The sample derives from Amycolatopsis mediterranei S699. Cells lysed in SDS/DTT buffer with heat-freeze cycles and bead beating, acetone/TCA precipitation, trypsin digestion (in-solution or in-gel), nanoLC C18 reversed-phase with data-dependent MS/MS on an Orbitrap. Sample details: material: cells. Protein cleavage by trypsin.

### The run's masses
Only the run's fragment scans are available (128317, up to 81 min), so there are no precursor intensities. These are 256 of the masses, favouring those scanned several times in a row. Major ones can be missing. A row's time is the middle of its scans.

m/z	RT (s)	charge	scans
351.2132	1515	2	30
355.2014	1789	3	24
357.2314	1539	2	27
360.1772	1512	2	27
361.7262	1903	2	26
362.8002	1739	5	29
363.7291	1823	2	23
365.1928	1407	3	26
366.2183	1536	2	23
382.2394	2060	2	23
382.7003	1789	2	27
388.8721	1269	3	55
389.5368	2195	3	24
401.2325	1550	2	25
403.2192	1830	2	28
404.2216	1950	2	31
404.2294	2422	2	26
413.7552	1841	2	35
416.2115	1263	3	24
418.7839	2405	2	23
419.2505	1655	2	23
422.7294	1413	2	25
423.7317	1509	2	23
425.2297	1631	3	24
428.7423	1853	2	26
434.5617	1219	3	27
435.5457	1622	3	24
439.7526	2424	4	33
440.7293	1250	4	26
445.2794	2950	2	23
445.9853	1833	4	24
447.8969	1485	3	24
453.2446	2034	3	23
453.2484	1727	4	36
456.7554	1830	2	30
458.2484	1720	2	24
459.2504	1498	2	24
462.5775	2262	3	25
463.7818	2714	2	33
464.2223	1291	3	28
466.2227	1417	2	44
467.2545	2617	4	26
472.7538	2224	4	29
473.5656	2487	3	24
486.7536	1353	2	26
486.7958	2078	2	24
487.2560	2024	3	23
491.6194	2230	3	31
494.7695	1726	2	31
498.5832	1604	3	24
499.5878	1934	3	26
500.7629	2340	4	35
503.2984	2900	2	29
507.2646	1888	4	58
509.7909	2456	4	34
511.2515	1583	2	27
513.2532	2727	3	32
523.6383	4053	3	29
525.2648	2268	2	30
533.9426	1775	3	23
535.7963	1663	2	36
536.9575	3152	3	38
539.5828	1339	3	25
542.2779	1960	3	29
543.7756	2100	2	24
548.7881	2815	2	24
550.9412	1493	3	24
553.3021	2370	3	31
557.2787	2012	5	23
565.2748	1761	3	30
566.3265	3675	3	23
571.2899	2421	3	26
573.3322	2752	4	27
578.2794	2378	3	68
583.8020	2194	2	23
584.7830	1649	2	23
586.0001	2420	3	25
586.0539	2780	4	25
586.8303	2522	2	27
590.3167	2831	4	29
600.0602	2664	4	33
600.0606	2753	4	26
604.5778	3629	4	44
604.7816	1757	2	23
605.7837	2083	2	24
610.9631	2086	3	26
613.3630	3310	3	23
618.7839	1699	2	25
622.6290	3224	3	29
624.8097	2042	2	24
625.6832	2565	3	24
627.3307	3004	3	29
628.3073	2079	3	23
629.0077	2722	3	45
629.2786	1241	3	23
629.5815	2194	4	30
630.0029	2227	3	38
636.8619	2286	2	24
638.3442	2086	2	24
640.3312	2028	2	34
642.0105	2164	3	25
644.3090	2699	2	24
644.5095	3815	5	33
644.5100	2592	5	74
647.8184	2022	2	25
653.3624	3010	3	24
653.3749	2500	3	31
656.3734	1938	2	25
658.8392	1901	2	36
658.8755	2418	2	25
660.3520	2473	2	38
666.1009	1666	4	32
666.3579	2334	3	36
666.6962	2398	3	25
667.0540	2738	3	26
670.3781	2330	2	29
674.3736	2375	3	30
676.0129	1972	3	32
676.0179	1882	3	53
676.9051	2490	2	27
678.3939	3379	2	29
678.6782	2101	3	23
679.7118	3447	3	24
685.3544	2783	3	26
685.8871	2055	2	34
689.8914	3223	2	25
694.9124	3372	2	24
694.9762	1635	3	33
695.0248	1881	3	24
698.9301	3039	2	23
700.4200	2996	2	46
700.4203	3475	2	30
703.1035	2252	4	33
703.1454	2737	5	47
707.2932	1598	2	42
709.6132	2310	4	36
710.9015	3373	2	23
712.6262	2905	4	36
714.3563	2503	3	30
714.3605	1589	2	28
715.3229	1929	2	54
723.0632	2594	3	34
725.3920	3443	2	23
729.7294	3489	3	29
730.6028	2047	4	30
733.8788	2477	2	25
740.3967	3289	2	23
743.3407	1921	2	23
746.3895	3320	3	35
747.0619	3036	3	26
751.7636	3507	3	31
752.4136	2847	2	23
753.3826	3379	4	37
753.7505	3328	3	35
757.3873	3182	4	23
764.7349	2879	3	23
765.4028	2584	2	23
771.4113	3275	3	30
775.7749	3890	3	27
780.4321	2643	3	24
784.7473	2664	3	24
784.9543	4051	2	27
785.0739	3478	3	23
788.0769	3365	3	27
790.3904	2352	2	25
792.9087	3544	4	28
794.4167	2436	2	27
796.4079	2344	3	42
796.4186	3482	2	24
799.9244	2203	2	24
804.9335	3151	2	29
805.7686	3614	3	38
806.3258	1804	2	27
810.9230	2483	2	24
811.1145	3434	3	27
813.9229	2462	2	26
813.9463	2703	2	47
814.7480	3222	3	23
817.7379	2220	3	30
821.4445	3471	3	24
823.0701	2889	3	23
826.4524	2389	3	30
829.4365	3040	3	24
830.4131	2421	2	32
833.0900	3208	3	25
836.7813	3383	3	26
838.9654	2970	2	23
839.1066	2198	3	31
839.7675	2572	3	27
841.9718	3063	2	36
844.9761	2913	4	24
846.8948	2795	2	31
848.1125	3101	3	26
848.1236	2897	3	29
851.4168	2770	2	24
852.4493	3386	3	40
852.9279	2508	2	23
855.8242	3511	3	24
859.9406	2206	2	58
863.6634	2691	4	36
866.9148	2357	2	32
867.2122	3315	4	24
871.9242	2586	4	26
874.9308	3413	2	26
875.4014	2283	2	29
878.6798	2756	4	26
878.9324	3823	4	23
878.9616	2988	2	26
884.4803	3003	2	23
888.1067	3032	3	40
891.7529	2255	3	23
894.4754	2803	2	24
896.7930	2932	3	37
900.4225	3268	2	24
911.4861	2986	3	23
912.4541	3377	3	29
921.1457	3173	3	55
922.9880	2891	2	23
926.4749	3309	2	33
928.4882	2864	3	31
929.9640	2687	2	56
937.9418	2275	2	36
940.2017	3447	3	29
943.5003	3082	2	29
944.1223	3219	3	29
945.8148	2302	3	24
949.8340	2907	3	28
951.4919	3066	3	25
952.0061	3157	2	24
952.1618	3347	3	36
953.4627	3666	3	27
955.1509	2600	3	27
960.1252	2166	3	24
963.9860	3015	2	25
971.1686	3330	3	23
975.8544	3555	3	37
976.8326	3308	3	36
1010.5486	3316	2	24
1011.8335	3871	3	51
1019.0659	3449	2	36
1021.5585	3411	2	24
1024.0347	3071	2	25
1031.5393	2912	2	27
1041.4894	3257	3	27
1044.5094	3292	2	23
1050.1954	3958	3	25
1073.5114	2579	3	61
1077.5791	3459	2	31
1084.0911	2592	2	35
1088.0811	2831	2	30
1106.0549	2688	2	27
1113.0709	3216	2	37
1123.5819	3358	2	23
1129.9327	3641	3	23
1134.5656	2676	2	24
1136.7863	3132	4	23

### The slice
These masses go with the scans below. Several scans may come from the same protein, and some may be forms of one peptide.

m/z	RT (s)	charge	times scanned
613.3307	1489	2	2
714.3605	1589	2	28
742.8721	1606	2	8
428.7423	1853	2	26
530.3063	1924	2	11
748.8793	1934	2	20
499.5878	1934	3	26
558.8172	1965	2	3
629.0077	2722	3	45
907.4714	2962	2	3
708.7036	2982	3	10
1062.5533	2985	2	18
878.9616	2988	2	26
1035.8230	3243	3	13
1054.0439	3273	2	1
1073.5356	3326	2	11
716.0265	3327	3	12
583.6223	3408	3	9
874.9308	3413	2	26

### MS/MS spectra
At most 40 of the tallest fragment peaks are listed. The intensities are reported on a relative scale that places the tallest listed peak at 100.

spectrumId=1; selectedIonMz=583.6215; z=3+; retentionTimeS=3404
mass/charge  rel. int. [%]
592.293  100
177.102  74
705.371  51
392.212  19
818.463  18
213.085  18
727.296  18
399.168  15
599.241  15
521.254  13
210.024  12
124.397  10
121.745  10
Assignment: GFPDWAEQLIAESTGK - 90%
Peak labels: 177.102 is a2, 213.085 is internal-PD, 392.212 is y4, 399.168 is b4-18, 521.254 is y5, 592.293 is y6, 599.241 is internal-PDWAE, 705.371 is y7, 818.463 is y8

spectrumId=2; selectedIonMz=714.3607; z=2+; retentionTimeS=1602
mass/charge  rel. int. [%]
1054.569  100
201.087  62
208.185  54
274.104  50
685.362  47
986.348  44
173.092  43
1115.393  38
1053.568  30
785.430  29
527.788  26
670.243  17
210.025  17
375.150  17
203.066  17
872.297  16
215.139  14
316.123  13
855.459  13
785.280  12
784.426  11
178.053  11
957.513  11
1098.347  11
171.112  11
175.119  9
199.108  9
Assignment: SDATPTAVGGPQGAAK - 90%
Peak labels: 203.066 is b2, 274.104 is b3, 375.150 is b4, 685.362 is y8, 784.426 is y9, 855.459 is y10, 1053.568 is y12

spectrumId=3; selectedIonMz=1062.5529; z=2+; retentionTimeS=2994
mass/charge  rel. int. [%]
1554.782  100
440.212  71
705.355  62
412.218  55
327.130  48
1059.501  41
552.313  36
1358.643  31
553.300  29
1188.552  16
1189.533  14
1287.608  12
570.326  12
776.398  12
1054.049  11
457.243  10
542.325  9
Assignment: QGTGLLPVAVEGPEAPGFADAK - 90%
Peak labels: 327.130 is b4-17, 440.212 is b5-17, 457.243 is b5, 542.325 is a6, 552.313 is b6-18, 553.300 is b6-17, 570.326 is b6, 705.355 is y7, 776.398 is y8, 1054.049 is precursor-17(2+), 1059.501 is y11, 1188.552 is y12, 1287.608 is y13, 1358.643 is y14, 1554.782 is y16

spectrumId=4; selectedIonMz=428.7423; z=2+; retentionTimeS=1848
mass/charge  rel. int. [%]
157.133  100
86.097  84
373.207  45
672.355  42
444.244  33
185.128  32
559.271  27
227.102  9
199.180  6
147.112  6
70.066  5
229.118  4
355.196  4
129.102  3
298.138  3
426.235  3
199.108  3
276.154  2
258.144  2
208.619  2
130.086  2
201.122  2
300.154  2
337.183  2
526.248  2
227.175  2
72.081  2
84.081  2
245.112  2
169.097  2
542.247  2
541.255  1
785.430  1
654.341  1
Assignment: ALLDAPEK - 99%
Peak labels: 70.066 is imm P, 84.081 is imm K-17, 86.097 is imm L/I, 129.102 is y1-18, 130.086 is y1-17, 147.112 is y1, 157.133 is a2, 169.097 is internal-AP, 185.128 is b2, 199.108 is internal-PE-28, 199.180 is internal-LL-28, 201.122 is internal-LD-28, 227.102 is internal-PE, 227.175 is internal-LL, 229.118 is internal-LD, 258.144 is y2-18, 276.154 is y2, 298.138 is internal-APE, 300.154 is internal-LDA, 355.196 is y3-18, 373.207 is y3, 426.235 is y4-18, 444.244 is y4, 541.255 is y5-18, 542.247 is y5-17, 559.271 is y5, 654.341 is y6-18, 672.355 is y6

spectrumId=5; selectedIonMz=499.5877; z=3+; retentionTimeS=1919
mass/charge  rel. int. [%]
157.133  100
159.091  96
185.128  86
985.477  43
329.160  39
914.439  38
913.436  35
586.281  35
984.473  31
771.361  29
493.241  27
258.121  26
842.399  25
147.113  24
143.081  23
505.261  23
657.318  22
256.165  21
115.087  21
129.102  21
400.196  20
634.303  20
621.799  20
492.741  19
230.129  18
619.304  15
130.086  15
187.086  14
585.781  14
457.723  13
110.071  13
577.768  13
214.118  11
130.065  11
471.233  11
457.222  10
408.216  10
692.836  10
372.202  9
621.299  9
Assignment: LAAAWAAAHETGAEK - 99%
Peak labels: 110.071 is imm H, 115.087 is internal-AA-28, 129.102 is y1-18, 130.086 is y1-17, 143.081 is internal-AA, 147.113 is y1, 157.133 is a2, 159.091 is imm W, 185.128 is b2, 214.118 is internal-AAA, 230.129 is internal-AW-28, 256.165 is b3, 258.121 is internal-AW, 329.160 is internal-AAW, 400.196 is internal-AAAW, 457.222 is y9(2+), 492.741 is y10(2+), 505.261 is y5, 585.781 is y11(2+), 621.299 is y12(2+), 634.303 is y6, 771.361 is y7, 842.399 is y8, 913.436 is y9, 914.439 is y9 isotope, 984.473 is y10

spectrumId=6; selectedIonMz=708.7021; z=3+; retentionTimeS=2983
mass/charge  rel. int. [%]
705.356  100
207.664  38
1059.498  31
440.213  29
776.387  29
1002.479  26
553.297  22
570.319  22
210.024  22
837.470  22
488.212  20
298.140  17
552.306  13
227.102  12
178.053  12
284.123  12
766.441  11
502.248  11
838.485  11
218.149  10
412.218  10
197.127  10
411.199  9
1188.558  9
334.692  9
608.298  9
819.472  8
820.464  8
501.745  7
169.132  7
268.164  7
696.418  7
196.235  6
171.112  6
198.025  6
The same neutral mass as scan 3, at another charge and at about the same time. Shared peaks include scan 3's b6, y7, y8, y11 and y12.
Assignment: QGTGLLPVAVEGPEAPGFADAK - 90%
Peak labels: 169.132 is internal-PV-28, 171.112 is internal-GL, 197.127 is internal-PV, 218.149 is y2, 227.102 is internal-PE, 268.164 is internal-PVA, 284.123 is internal-EGP, 298.140 is internal-PEA, 440.213 is b5-17, 488.212 is internal-PGFAD, 501.745 is y10(2+), 552.306 is b6-18, 553.297 is b6-17, 570.319 is b6, 608.298 is y6, 705.356 is y7, 766.441 is b8, 776.387 is y8, 819.472 is b9-18, 837.470 is b9, 1002.479 is y10, 1059.498 is y11, 1188.558 is y12

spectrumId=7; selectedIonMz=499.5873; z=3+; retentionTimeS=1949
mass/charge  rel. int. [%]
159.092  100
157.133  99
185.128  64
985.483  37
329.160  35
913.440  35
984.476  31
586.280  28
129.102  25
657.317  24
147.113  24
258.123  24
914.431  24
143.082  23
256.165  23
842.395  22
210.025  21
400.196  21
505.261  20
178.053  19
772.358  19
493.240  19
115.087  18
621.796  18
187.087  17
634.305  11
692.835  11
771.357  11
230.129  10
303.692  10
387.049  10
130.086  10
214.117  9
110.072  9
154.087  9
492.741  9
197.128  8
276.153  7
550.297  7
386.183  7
Same precursor as scan 5. Recurring here: scan 5's y1, y5, y6, y7, y8, y9, y10 and y10(2+).
Assignment: LAAAWAAAHETGAEK - 99%
Peak labels: 110.072 is imm H, 115.087 is internal-AA-28, 129.102 is y1-18, 130.086 is y1-17, 143.082 is internal-AA, 147.113 is y1, 157.133 is a2, 159.092 is imm W, 185.128 is b2, 214.117 is internal-AAA, 230.129 is internal-AW-28, 256.165 is b3, 258.123 is internal-AW, 276.153 is y2, 329.160 is internal-AAW, 386.183 is y7(2+), 400.196 is internal-AAAW, 492.741 is y10(2+), 505.261 is y5, 634.305 is y6, 771.357 is y7, 842.395 is y8, 913.440 is y9, 984.476 is y10, 985.483 is y10 isotope

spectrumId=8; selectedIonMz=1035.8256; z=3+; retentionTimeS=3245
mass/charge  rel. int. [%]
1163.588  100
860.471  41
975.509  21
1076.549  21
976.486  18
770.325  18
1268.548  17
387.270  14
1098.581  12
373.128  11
Assignment: GGEEPSNVDGPVEIFGSDGVSTDGSLTDVLR - 60%
Peak labels: 373.128 is b4, 387.270 is y3, 770.325 is b8, 860.471 is y8, 975.509 is y9, 1076.549 is y10, 1163.588 is y11

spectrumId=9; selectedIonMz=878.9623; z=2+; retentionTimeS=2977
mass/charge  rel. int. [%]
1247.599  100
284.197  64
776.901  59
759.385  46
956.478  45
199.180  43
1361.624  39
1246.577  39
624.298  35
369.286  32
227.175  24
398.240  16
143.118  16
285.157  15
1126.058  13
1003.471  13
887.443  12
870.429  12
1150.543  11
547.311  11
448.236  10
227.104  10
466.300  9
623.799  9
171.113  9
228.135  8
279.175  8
Assignment: LLGINPFDQPDVETAK - 90%
Peak labels: 199.180 is a2, 227.175 is b2, 284.197 is b3, 285.157 is internal-GIN, 398.240 is internal-LGIN, 448.236 is y4, 547.311 is y5, 623.799 is y11(2+), 759.385 is y7, 870.429 is precursor-17(2+), 887.443 is y8, 1246.577 is y11

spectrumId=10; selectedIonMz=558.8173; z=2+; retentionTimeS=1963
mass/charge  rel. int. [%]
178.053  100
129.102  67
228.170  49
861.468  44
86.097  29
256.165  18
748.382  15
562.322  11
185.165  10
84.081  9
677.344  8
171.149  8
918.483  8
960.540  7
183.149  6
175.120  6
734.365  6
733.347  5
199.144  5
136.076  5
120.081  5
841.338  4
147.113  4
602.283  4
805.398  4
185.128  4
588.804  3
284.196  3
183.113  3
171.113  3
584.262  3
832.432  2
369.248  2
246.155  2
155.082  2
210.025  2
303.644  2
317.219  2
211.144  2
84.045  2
Assignment: unknown

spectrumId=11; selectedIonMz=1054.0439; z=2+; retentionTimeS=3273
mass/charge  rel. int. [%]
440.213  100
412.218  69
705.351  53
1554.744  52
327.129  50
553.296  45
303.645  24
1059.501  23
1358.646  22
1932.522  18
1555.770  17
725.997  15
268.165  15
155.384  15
Against scan 6, this peptide measures about 17.01 Da lighter. Recurring here: scan 6's y7 and y11. Moved by the same mass: scan 6's b6 to 553.296.
Assignment: [Gln->pyro-Glu]-QGTGLLPVAVEGPEAPGFADAK - 90%
Peak labels: 268.165 is internal-PVA, 327.129 is b4, 412.218 is a5, 440.213 is b5, 553.296 is b6, 705.351 is y7, 1059.501 is y11, 1358.646 is y14, 1554.744 is y16

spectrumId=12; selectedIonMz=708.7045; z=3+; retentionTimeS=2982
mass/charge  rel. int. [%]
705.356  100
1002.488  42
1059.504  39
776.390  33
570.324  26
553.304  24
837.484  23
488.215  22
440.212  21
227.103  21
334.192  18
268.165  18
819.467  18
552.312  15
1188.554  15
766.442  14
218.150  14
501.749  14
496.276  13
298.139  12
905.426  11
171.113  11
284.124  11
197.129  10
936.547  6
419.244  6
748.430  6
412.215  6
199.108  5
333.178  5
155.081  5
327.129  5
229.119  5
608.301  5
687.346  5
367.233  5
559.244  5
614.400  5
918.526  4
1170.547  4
The same neutral mass as scan 3, at another charge and at about the same time. Recurring here: scan 3's b6, y7, y8, y11 and y12.
Assignment: QGTGLLPVAVEGPEAPGFADAK - 99%
Peak labels: 155.081 is internal-GP, 171.113 is internal-GL, 197.129 is internal-PV, 199.108 is internal-PE-28, 218.150 is y2, 227.103 is internal-PE, 229.119 is internal-VE, 268.165 is internal-PVA, 284.124 is internal-EGP, 298.139 is internal-PEA, 327.129 is b4-17, 333.178 is y3, 367.233 is internal-PVAV, 440.212 is b5-17, 488.215 is internal-PGFAD, 496.276 is internal-PVAVE, 501.749 is y10(2+), 552.312 is b6-18, 553.304 is b6-17, 570.324 is b6, 608.301 is y6, 687.346 is y7-18, 705.356 is y7, 748.430 is b8-18, 766.442 is b8, 776.390 is y8, 819.467 is b9-18, 837.484 is b9, 905.426 is y9, 918.526 is b10-18, 936.547 is b10, 1002.488 is y10, 1059.504 is y11, 1170.547 is y12-18, 1188.554 is y12

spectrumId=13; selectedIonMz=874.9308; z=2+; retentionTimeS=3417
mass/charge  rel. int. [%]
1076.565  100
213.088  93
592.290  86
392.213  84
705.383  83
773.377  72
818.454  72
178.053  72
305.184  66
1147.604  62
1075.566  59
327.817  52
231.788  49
The same neutral mass as scan 1, at another charge and at about the same time. The peaks in common include that scan's y4, y6, y7 and y8.
Assignment: GFPDWAEQLIAESTGK - 90%
Peak labels: 213.088 is internal-PD, 305.184 is y3, 392.213 is y4, 592.290 is y6, 705.383 is y7, 818.454 is y8, 1075.566 is y10

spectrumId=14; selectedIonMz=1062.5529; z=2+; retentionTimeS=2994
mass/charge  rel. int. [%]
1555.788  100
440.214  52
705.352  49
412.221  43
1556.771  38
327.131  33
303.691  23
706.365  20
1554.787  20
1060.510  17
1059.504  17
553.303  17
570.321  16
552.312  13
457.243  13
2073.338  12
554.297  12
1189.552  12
Same precursor as scan 3 and at about the same time. Shared peaks include scan 3's b5, b6, y7 and y11.
Assignment: QGTGLLPVAVEGPEAPGFADAK - 60%
Peak labels: 327.131 is b4-17, 440.214 is b5-17, 457.243 is b5, 552.312 is b6-18, 570.321 is b6, 705.352 is y7, 1059.504 is y11, 1060.510 is y11 isotope

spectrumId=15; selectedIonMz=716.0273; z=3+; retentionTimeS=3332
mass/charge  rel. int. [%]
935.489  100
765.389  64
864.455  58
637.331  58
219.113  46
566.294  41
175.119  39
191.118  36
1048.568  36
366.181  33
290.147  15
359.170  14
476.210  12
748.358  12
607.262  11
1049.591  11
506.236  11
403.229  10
Assignment: AFFASAPDAGYIAVQAYLDR - 99%
Peak labels: 175.119 is y1, 191.118 is a2, 219.113 is b2, 290.147 is y2, 366.181 is b3, 403.229 is y3, 506.236 is b5-18, 566.294 is y4, 637.331 is y5, 748.358 is y6-17, 765.389 is y6, 864.455 is y7, 935.489 is y8, 1048.568 is y9

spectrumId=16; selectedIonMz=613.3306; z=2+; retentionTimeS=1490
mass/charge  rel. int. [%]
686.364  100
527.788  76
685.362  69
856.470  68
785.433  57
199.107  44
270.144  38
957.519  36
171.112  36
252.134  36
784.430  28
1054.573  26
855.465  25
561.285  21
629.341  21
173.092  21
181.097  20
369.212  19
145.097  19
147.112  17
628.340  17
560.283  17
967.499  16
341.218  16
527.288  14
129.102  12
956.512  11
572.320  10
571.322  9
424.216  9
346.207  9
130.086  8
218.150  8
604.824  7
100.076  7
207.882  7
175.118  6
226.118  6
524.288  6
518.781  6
Relative to scan 2, this peptide measures about 202.06 Da lighter. Recurring here: scan 2's y8, y9 and y10. Moved by the same mass: scan 2's b4 to 173.092 (b2 here).
Assignment: ATPTAVGGPQGAAK - 99%
Peak labels: 129.102 is y1-18, 130.086 is y1-17, 145.097 is a2, 147.112 is y1, 173.092 is b2, 218.150 is y2, 252.134 is b3-18, 270.144 is b3, 346.207 is y4, 369.212 is internal-PTAV, 424.216 is b5-18, 527.288 is y12(2+), 571.322 is y6, 628.340 is y7, 685.362 is y8, 784.430 is y9, 855.465 is y10, 956.512 is y11

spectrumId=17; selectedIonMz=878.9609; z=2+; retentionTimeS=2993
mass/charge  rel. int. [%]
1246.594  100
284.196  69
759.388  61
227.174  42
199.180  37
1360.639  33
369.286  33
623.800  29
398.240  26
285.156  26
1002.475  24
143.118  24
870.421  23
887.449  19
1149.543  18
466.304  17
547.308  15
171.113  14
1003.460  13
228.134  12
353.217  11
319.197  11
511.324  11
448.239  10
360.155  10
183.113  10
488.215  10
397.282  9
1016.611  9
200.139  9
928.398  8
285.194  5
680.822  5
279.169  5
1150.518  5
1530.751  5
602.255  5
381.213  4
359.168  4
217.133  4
Same precursor as scan 9 and at about the same time. Recurring here: that scan's b2, b3, y4, y5, y7, y8, y11 and y11(2+).
Assignment: LLGINPFDQPDVETAK - 99%
Peak labels: 143.118 is internal-LG-28, 171.113 is internal-LG, 199.180 is a2, 200.139 is y2-18, 227.174 is b2, 228.134 is internal-IN, 284.196 is b3, 285.156 is internal-GIN, 319.197 is y3, 360.155 is internal-PFD, 369.286 is a4, 397.282 is b4, 398.240 is internal-LGIN, 448.239 is y4, 488.215 is internal-PFDQ, 511.324 is b5, 547.308 is y5, 623.800 is y11(2+), 680.822 is y12(2+), 759.388 is y7, 870.421 is y8-17, 887.449 is y8, 1002.475 is y9, 1149.543 is y10, 1246.594 is y11, 1360.639 is y12, 1530.751 is y14

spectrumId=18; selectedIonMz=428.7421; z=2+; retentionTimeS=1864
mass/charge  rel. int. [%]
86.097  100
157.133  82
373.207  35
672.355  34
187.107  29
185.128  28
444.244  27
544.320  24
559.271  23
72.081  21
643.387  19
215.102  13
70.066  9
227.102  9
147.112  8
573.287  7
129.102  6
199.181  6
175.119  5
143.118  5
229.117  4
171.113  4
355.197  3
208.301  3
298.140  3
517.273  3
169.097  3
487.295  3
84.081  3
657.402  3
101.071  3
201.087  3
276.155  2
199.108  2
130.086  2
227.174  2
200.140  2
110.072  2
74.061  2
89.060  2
The same precursor as scan 4 and at about the same time. Shared peaks include that scan's b2, y1, y2, y3, y4, y5 and y6.
Assignment: ALLDAPEK - 99%
Peak labels: 70.066 is imm P, 84.081 is imm K-17, 86.097 is imm L/I, 129.102 is y1-18, 130.086 is y1-17, 147.112 is y1, 157.133 is a2, 169.097 is internal-AP, 185.128 is b2, 199.108 is internal-PE-28, 199.181 is internal-LL-28, 227.102 is internal-PE, 227.174 is internal-LL, 229.117 is internal-LD, 276.155 is y2, 298.140 is internal-APE, 355.197 is y3-18, 373.207 is y3, 444.244 is y4, 559.271 is y5, 672.355 is y6

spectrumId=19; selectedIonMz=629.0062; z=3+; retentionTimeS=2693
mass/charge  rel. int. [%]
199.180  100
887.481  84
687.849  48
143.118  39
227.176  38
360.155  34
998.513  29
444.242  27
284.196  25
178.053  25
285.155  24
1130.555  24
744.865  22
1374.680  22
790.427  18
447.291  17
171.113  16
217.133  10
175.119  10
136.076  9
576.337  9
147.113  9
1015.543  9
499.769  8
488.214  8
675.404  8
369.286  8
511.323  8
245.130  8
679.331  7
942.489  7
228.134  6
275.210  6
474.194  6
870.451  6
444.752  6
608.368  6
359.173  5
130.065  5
Compared with scan 9, the neutral mass is about 128.09 Da heavier. The peaks in common include that scan's b2 and b3. Shifted by that mass, divided by the ion's charge: that scan's y5 to 675.404 (y6 here), y7 to 887.481 (y8 here), y8 to 1015.543 (y9 here), y11 to 1374.680 (y12 here), y11(2+) to 687.849 (y12(2+) here).
Assignment: LLGINPFDQPDVETAKK - 99%
Peak labels: 143.118 is internal-LG-28, 147.113 is y1, 171.113 is internal-LG, 199.180 is a2, 227.176 is b2, 228.134 is internal-IN, 275.210 is y2, 284.196 is b3, 285.155 is internal-GIN, 359.173 is internal-NPF, 360.155 is internal-PFD, 444.242 is y8(2+), 447.291 is y4, 474.194 is internal-NPFD, 488.214 is internal-PFDQ, 499.769 is y9-17(2+), 511.323 is b5, 576.337 is y5, 608.368 is b6, 675.404 is y6, 679.331 is y12-17(2+), 687.849 is y12(2+), 744.865 is y13(2+), 790.427 is y7, 870.451 is y8-17, 887.481 is y8, 998.513 is b9, 1015.543 is y9, 1130.555 is y10, 1374.680 is y12

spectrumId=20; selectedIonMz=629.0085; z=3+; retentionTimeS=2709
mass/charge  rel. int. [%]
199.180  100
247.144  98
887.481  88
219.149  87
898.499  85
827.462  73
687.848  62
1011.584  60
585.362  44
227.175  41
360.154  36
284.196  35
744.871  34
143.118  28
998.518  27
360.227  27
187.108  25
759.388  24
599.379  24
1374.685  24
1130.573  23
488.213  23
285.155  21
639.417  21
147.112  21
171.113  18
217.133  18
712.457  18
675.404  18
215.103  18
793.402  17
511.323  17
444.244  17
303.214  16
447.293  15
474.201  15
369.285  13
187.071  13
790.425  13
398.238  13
Same precursor as scan 19 and at about the same time. Recurring here: that scan's y6, y7, y8, y8(2+), y10, y12, y12(2+) and y13(2+).
Assignment: LLGINPFDQPDVETAKK - 99%
Peak labels: 147.112 is y1, 199.180 is a2, 227.175 is b2, 284.196 is b3, 285.155 is internal-GIN, 360.154 is internal-PFD, 398.238 is internal-LGIN, 444.244 is y8(2+), 447.293 is y4, 474.201 is internal-NPFD, 488.213 is internal-PFDQ, 511.323 is b5, 675.404 is y6, 687.848 is y12(2+), 744.871 is y13(2+), 790.425 is y7, 887.481 is y8, 1130.573 is y10, 1374.685 is y12

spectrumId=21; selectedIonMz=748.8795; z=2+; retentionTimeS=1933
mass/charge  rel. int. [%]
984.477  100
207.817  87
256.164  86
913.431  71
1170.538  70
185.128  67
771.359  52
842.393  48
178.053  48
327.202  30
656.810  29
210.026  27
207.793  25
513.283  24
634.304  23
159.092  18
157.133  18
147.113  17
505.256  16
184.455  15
The same neutral mass as scan 5, in a different charge state and at about the same time. The peaks in common include scan 5's b3, y1, y5, y6, y7, y8, y9 and y10.
Assignment: LAAAWAAAHETGAEK - 99%
Peak labels: 147.113 is y1, 157.133 is a2, 159.092 is imm W, 185.128 is b2, 256.164 is b3, 327.202 is b4, 505.256 is y5, 513.283 is b5, 634.304 is y6, 656.810 is y13(2+), 771.359 is y7, 842.393 is y8, 913.431 is y9, 984.477 is y10, 1170.538 is y11

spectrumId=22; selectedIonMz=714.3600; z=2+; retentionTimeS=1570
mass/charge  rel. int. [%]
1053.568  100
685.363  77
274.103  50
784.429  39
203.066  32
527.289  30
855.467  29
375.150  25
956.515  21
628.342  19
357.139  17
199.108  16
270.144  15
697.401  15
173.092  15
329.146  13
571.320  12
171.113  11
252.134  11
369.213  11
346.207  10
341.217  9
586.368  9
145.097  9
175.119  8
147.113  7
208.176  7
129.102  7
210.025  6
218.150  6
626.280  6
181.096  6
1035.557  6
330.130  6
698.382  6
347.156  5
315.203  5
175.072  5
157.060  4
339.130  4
Same precursor as scan 2. Shared peaks include that scan's b2, b3, b4, y8, y9, y10 and y12.
Assignment: SDATPTAVGGPQGAAK - 99%
Peak labels: 129.102 is y1-18, 145.097 is internal-AT-28, 147.113 is y1, 171.113 is internal-AV, 173.092 is internal-AT, 175.072 is a2, 181.096 is internal-TP-18, 199.108 is internal-TP, 203.066 is b2, 218.150 is y2, 252.134 is internal-ATP-18, 270.144 is internal-ATP, 274.103 is b3, 346.207 is y4, 347.156 is a4, 357.139 is b4-18, 369.213 is internal-PTAV, 375.150 is b4, 527.289 is y12(2+), 571.320 is y6, 626.280 is b7-18, 628.342 is y7, 685.363 is y8, 784.429 is y9, 855.467 is y10, 956.515 is y11, 1035.557 is y12-18, 1053.568 is y12

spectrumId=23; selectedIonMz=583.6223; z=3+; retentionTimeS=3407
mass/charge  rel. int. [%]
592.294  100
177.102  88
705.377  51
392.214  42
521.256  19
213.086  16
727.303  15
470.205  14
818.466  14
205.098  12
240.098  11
The same neutral mass as scan 13, at another charge and at about the same time. Shared peaks include scan 13's y4, y6, y7 and y8.
Assignment: GFPDWAEQLIAESTGK - 90%
Peak labels: 177.102 is a2, 205.098 is b2, 213.086 is internal-PD, 392.214 is y4, 470.205 is internal-PDWA, 521.256 is y5, 592.294 is y6, 705.377 is y7, 727.303 is internal-PDWAEQ, 818.466 is y8

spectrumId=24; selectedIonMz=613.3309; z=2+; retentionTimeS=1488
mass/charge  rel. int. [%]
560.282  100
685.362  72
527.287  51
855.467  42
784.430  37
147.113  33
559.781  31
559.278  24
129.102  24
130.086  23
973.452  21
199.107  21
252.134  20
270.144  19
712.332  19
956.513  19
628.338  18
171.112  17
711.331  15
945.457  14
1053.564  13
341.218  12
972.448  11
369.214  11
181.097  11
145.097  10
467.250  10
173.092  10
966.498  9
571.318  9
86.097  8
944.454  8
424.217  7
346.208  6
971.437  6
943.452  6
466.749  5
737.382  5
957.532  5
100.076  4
The same precursor as scan 16 and at about the same time. Shared peaks include scan 16's y4, y6, y7, y8, y9, y10, y11 and y12(2+).
Assignment: ATPTAVGGPQGAAK - 99%
Peak labels: 129.102 is y1-18, 130.086 is y1-17, 145.097 is a2, 147.113 is y1, 171.112 is internal-AV, 173.092 is b2, 181.097 is internal-TP-18, 199.107 is internal-TP, 252.134 is b3-18, 270.144 is b3, 346.208 is y4, 369.214 is internal-PTAV, 424.217 is b5-18, 527.287 is y12(2+), 571.318 is y6, 628.338 is y7, 685.362 is y8, 784.430 is y9, 855.467 is y10, 956.513 is y11, 1053.564 is y12

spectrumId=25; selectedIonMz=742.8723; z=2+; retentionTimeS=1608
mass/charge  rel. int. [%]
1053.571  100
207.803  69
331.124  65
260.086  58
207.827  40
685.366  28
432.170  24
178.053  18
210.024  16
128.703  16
Assignment: [Carbamidomethyl]-SDATPTAVGGPQGAAK - 30%; alternatively SD[Carbamidomethyl]ATPTAVGGPQGAAK - 10%
Peak labels for the first candidate: 260.086 is b2, 331.124 is b3, 432.170 is b4, 685.366 is y8, 1053.571 is y12

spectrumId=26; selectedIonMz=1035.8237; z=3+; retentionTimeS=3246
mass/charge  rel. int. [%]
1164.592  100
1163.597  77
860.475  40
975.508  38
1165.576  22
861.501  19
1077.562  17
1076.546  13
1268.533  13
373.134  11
Assignment: GGEEPSNVDGPVEIFGSDGVSTDGSLTDVLR - 60%
Peak labels: 373.134 is b4, 860.475 is y8, 975.508 is y9, 1076.546 is y10, 1163.597 is y11, 1164.592 is y11 isotope

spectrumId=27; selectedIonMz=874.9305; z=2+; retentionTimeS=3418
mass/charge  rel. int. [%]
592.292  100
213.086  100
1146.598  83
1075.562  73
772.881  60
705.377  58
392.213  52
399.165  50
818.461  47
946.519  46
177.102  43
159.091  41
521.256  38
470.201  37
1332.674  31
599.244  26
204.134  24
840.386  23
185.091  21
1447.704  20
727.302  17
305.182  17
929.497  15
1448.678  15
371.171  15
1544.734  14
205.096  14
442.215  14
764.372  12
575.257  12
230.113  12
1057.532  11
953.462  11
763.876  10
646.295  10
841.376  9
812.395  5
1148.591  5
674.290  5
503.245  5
The same precursor as scan 13 and at about the same time. The peaks in common include scan 13's y3, y4, y6, y7, y8 and y10.
Assignment: GFPDWAEQLIAESTGK - 99%
Peak labels: 159.091 is imm W, 177.102 is a2, 185.091 is internal-PD-28, 204.134 is y2, 205.096 is b2, 213.086 is internal-PD, 305.182 is y3, 392.213 is y4, 399.165 is b4-18, 470.201 is internal-PDWA, 503.245 is y5-18, 521.256 is y5, 592.292 is y6, 599.244 is internal-PDWAE, 646.295 is a6, 674.290 is b6, 705.377 is y7, 727.302 is internal-PDWAEQ, 763.876 is y14-18(2+), 764.372 is y14-17(2+), 772.881 is y14(2+), 818.461 is y8, 929.497 is y9-17, 946.519 is y9, 1075.562 is y10, 1146.598 is y11, 1332.674 is y12, 1447.704 is y13

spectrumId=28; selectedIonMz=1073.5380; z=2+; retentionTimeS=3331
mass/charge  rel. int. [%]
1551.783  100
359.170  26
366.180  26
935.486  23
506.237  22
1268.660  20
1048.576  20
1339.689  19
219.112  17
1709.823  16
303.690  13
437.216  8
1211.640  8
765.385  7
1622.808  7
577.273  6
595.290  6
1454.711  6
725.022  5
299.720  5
Same neutral mass as scan 15, in a different charge state and at about the same time. Shared peaks include scan 15's b2, b3, y6, y8 and y9.
Assignment: AFFASAPDAGYIAVQAYLDR - 99%
Peak labels: 219.112 is b2, 366.180 is b3, 437.216 is b4, 506.237 is b5-18, 577.273 is b6-18, 595.290 is b6, 765.385 is y6, 935.486 is y8, 1048.576 is y9, 1211.640 is y10, 1268.660 is y11, 1339.689 is y12, 1454.711 is y13, 1551.783 is y14, 1622.808 is y15, 1709.823 is y16

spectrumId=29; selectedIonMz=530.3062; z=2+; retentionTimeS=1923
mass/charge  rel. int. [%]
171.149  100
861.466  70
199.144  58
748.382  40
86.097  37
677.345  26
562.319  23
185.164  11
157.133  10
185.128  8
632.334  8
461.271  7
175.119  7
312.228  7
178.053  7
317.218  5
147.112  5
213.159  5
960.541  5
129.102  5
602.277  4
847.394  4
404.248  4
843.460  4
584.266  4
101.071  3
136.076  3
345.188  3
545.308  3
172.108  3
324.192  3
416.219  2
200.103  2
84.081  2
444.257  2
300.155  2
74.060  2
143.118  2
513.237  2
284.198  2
Assignment: VVLADTGSGIK - 99%
Peak labels: 74.060 is imm T, 84.081 is imm K-17, 86.097 is imm L/I, 129.102 is y1-18, 147.112 is y1, 157.133 is internal-LA-28, 171.149 is a2, 185.128 is internal-LA, 185.164 is internal-VL-28, 199.144 is b2, 213.159 is internal-VL, 284.198 is internal-VLA, 300.155 is internal-LAD, 312.228 is b3, 317.218 is y3, 404.248 is y4, 461.271 is y5, 562.319 is y6, 677.345 is y7, 748.382 is y8, 843.460 is y9-18, 861.466 is y9, 960.541 is y10

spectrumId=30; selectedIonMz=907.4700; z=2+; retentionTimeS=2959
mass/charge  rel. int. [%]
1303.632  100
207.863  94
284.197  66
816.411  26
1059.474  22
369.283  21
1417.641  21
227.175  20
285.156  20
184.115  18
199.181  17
Assignment: LLGINPFDQPD[Carbamidomethyl]VETAK - 20%; alternatively LLGINPFDQPDVE[Carbamidomethyl]TAK - 20%
Peak labels for the first candidate: 199.181 is a2, 227.175 is b2, 284.197 is b3, 285.156 is internal-GIN, 816.411 is y7, 1059.474 is y9, 1303.632 is y11, 1417.641 is y12

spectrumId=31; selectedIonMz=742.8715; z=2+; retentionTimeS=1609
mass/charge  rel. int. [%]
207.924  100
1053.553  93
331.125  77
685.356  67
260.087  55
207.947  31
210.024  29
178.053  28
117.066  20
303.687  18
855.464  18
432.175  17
Assignment: [Carbamidomethyl]-SDATPTAVGGPQGAAK - 30%; alternatively SD[Carbamidomethyl]ATPTAVGGPQGAAK - 10%
Peak labels for the first candidate: 117.066 is a1, 260.087 is b2, 331.125 is b3, 432.175 is b4, 685.356 is y8, 855.464 is y10, 1053.553 is y12

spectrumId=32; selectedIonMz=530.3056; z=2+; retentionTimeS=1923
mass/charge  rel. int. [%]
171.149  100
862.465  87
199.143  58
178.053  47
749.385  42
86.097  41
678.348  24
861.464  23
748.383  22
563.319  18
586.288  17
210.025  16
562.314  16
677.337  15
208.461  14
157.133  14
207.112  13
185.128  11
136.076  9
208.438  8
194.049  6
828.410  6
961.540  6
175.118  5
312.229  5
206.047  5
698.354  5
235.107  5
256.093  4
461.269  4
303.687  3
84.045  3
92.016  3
The same precursor as scan 29 and at about the same time. The peaks in common include that scan's b2, b3, y5, y6, y7, y8 and y9.
Assignment: VVLADTGSGIK - 99%
Peak labels: 86.097 is imm L/I, 157.133 is internal-LA-28, 171.149 is a2, 185.128 is internal-LA, 199.143 is b2, 312.229 is b3, 461.269 is y5, 562.314 is y6, 677.337 is y7, 748.383 is y8, 861.464 is y9

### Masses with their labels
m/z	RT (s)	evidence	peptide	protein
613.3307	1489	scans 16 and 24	ATPTAVGGPQGAAK	Glucose-6-phosphate isomerase (A0A9R0NVF2)
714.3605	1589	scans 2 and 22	SDATPTAVGGPQGAAK	Glucose-6-phosphate isomerase (A0A9R0NVF2)
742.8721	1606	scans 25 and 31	[Carbamidomethyl]-SDATPTAVGGPQGAAK (only a guess)	Glucose-6-phosphate isomerase (A0A9R0NVF2), if the peptide is right
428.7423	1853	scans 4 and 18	ALLDAPEK	Glucose-6-phosphate isomerase (A0A9R0NVF2)
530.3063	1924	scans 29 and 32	VVLADTGSGIK	Glucose-6-phosphate isomerase (A0A9R0NVF2)
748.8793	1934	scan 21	LAAAWAAAHETGAEK	Glucose-6-phosphate isomerase (A0A9R0NVF2)
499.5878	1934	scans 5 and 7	LAAAWAAAHETGAEK	Glucose-6-phosphate isomerase (A0A9R0NVF2)
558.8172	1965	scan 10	no label	-
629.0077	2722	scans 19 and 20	LLGINPFDQPDVETAKK	Glucose-6-phosphate isomerase (A0A9R0NVF2)
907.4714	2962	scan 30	LLGINPFDQPD[Carbamidomethyl]VETAK (only a guess)	Glucose-6-phosphate isomerase (A0A9R0NVF2), if the peptide is right
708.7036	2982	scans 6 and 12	QGTGLLPVAVEGPEAPGFADAK	Glucose-6-phosphate isomerase (A0A9R0NVF2)
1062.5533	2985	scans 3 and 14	QGTGLLPVAVEGPEAPGFADAK	Glucose-6-phosphate isomerase (A0A9R0NVF2)
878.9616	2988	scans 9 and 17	LLGINPFDQPDVETAK	Glucose-6-phosphate isomerase (A0A9R0NVF2)
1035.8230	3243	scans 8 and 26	GGEEPSNVDGPVEIFGSDGVSTDGSLTDVLR (uncertain)	Glucose-6-phosphate isomerase (A0A9R0NVF2), if the peptide is right
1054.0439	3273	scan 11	[Gln->pyro-Glu]-QGTGLLPVAVEGPEAPGFADAK	Glucose-6-phosphate isomerase (A0A9R0NVF2)
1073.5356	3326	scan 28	AFFASAPDAGYIAVQAYLDR	Glucose-6-phosphate isomerase (A0A9R0NVF2)
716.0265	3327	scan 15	AFFASAPDAGYIAVQAYLDR	Glucose-6-phosphate isomerase (A0A9R0NVF2)
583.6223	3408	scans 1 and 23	GFPDWAEQLIAESTGK	Glucose-6-phosphate isomerase (A0A9R0NVF2)
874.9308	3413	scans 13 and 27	GFPDWAEQLIAESTGK	Glucose-6-phosphate isomerase (A0A9R0NVF2)

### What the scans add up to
- Scans 1, 2, 3, 4, 5, 6, 7, 9, 11, 12, 13, 15, 16, 17, 18, 19, 20, 21, 22, 23, 24, 27, 28, 29 and 32: 10 peptides of Glucose-6-phosphate isomerase (RAM_14265, A0A9R0NVF2). These scans cover residues 245-324, 348-364, 368-375 and 409-428 of its 540 residues. Scans 8, 14, 25, 26, 30 and 31 may belong here too.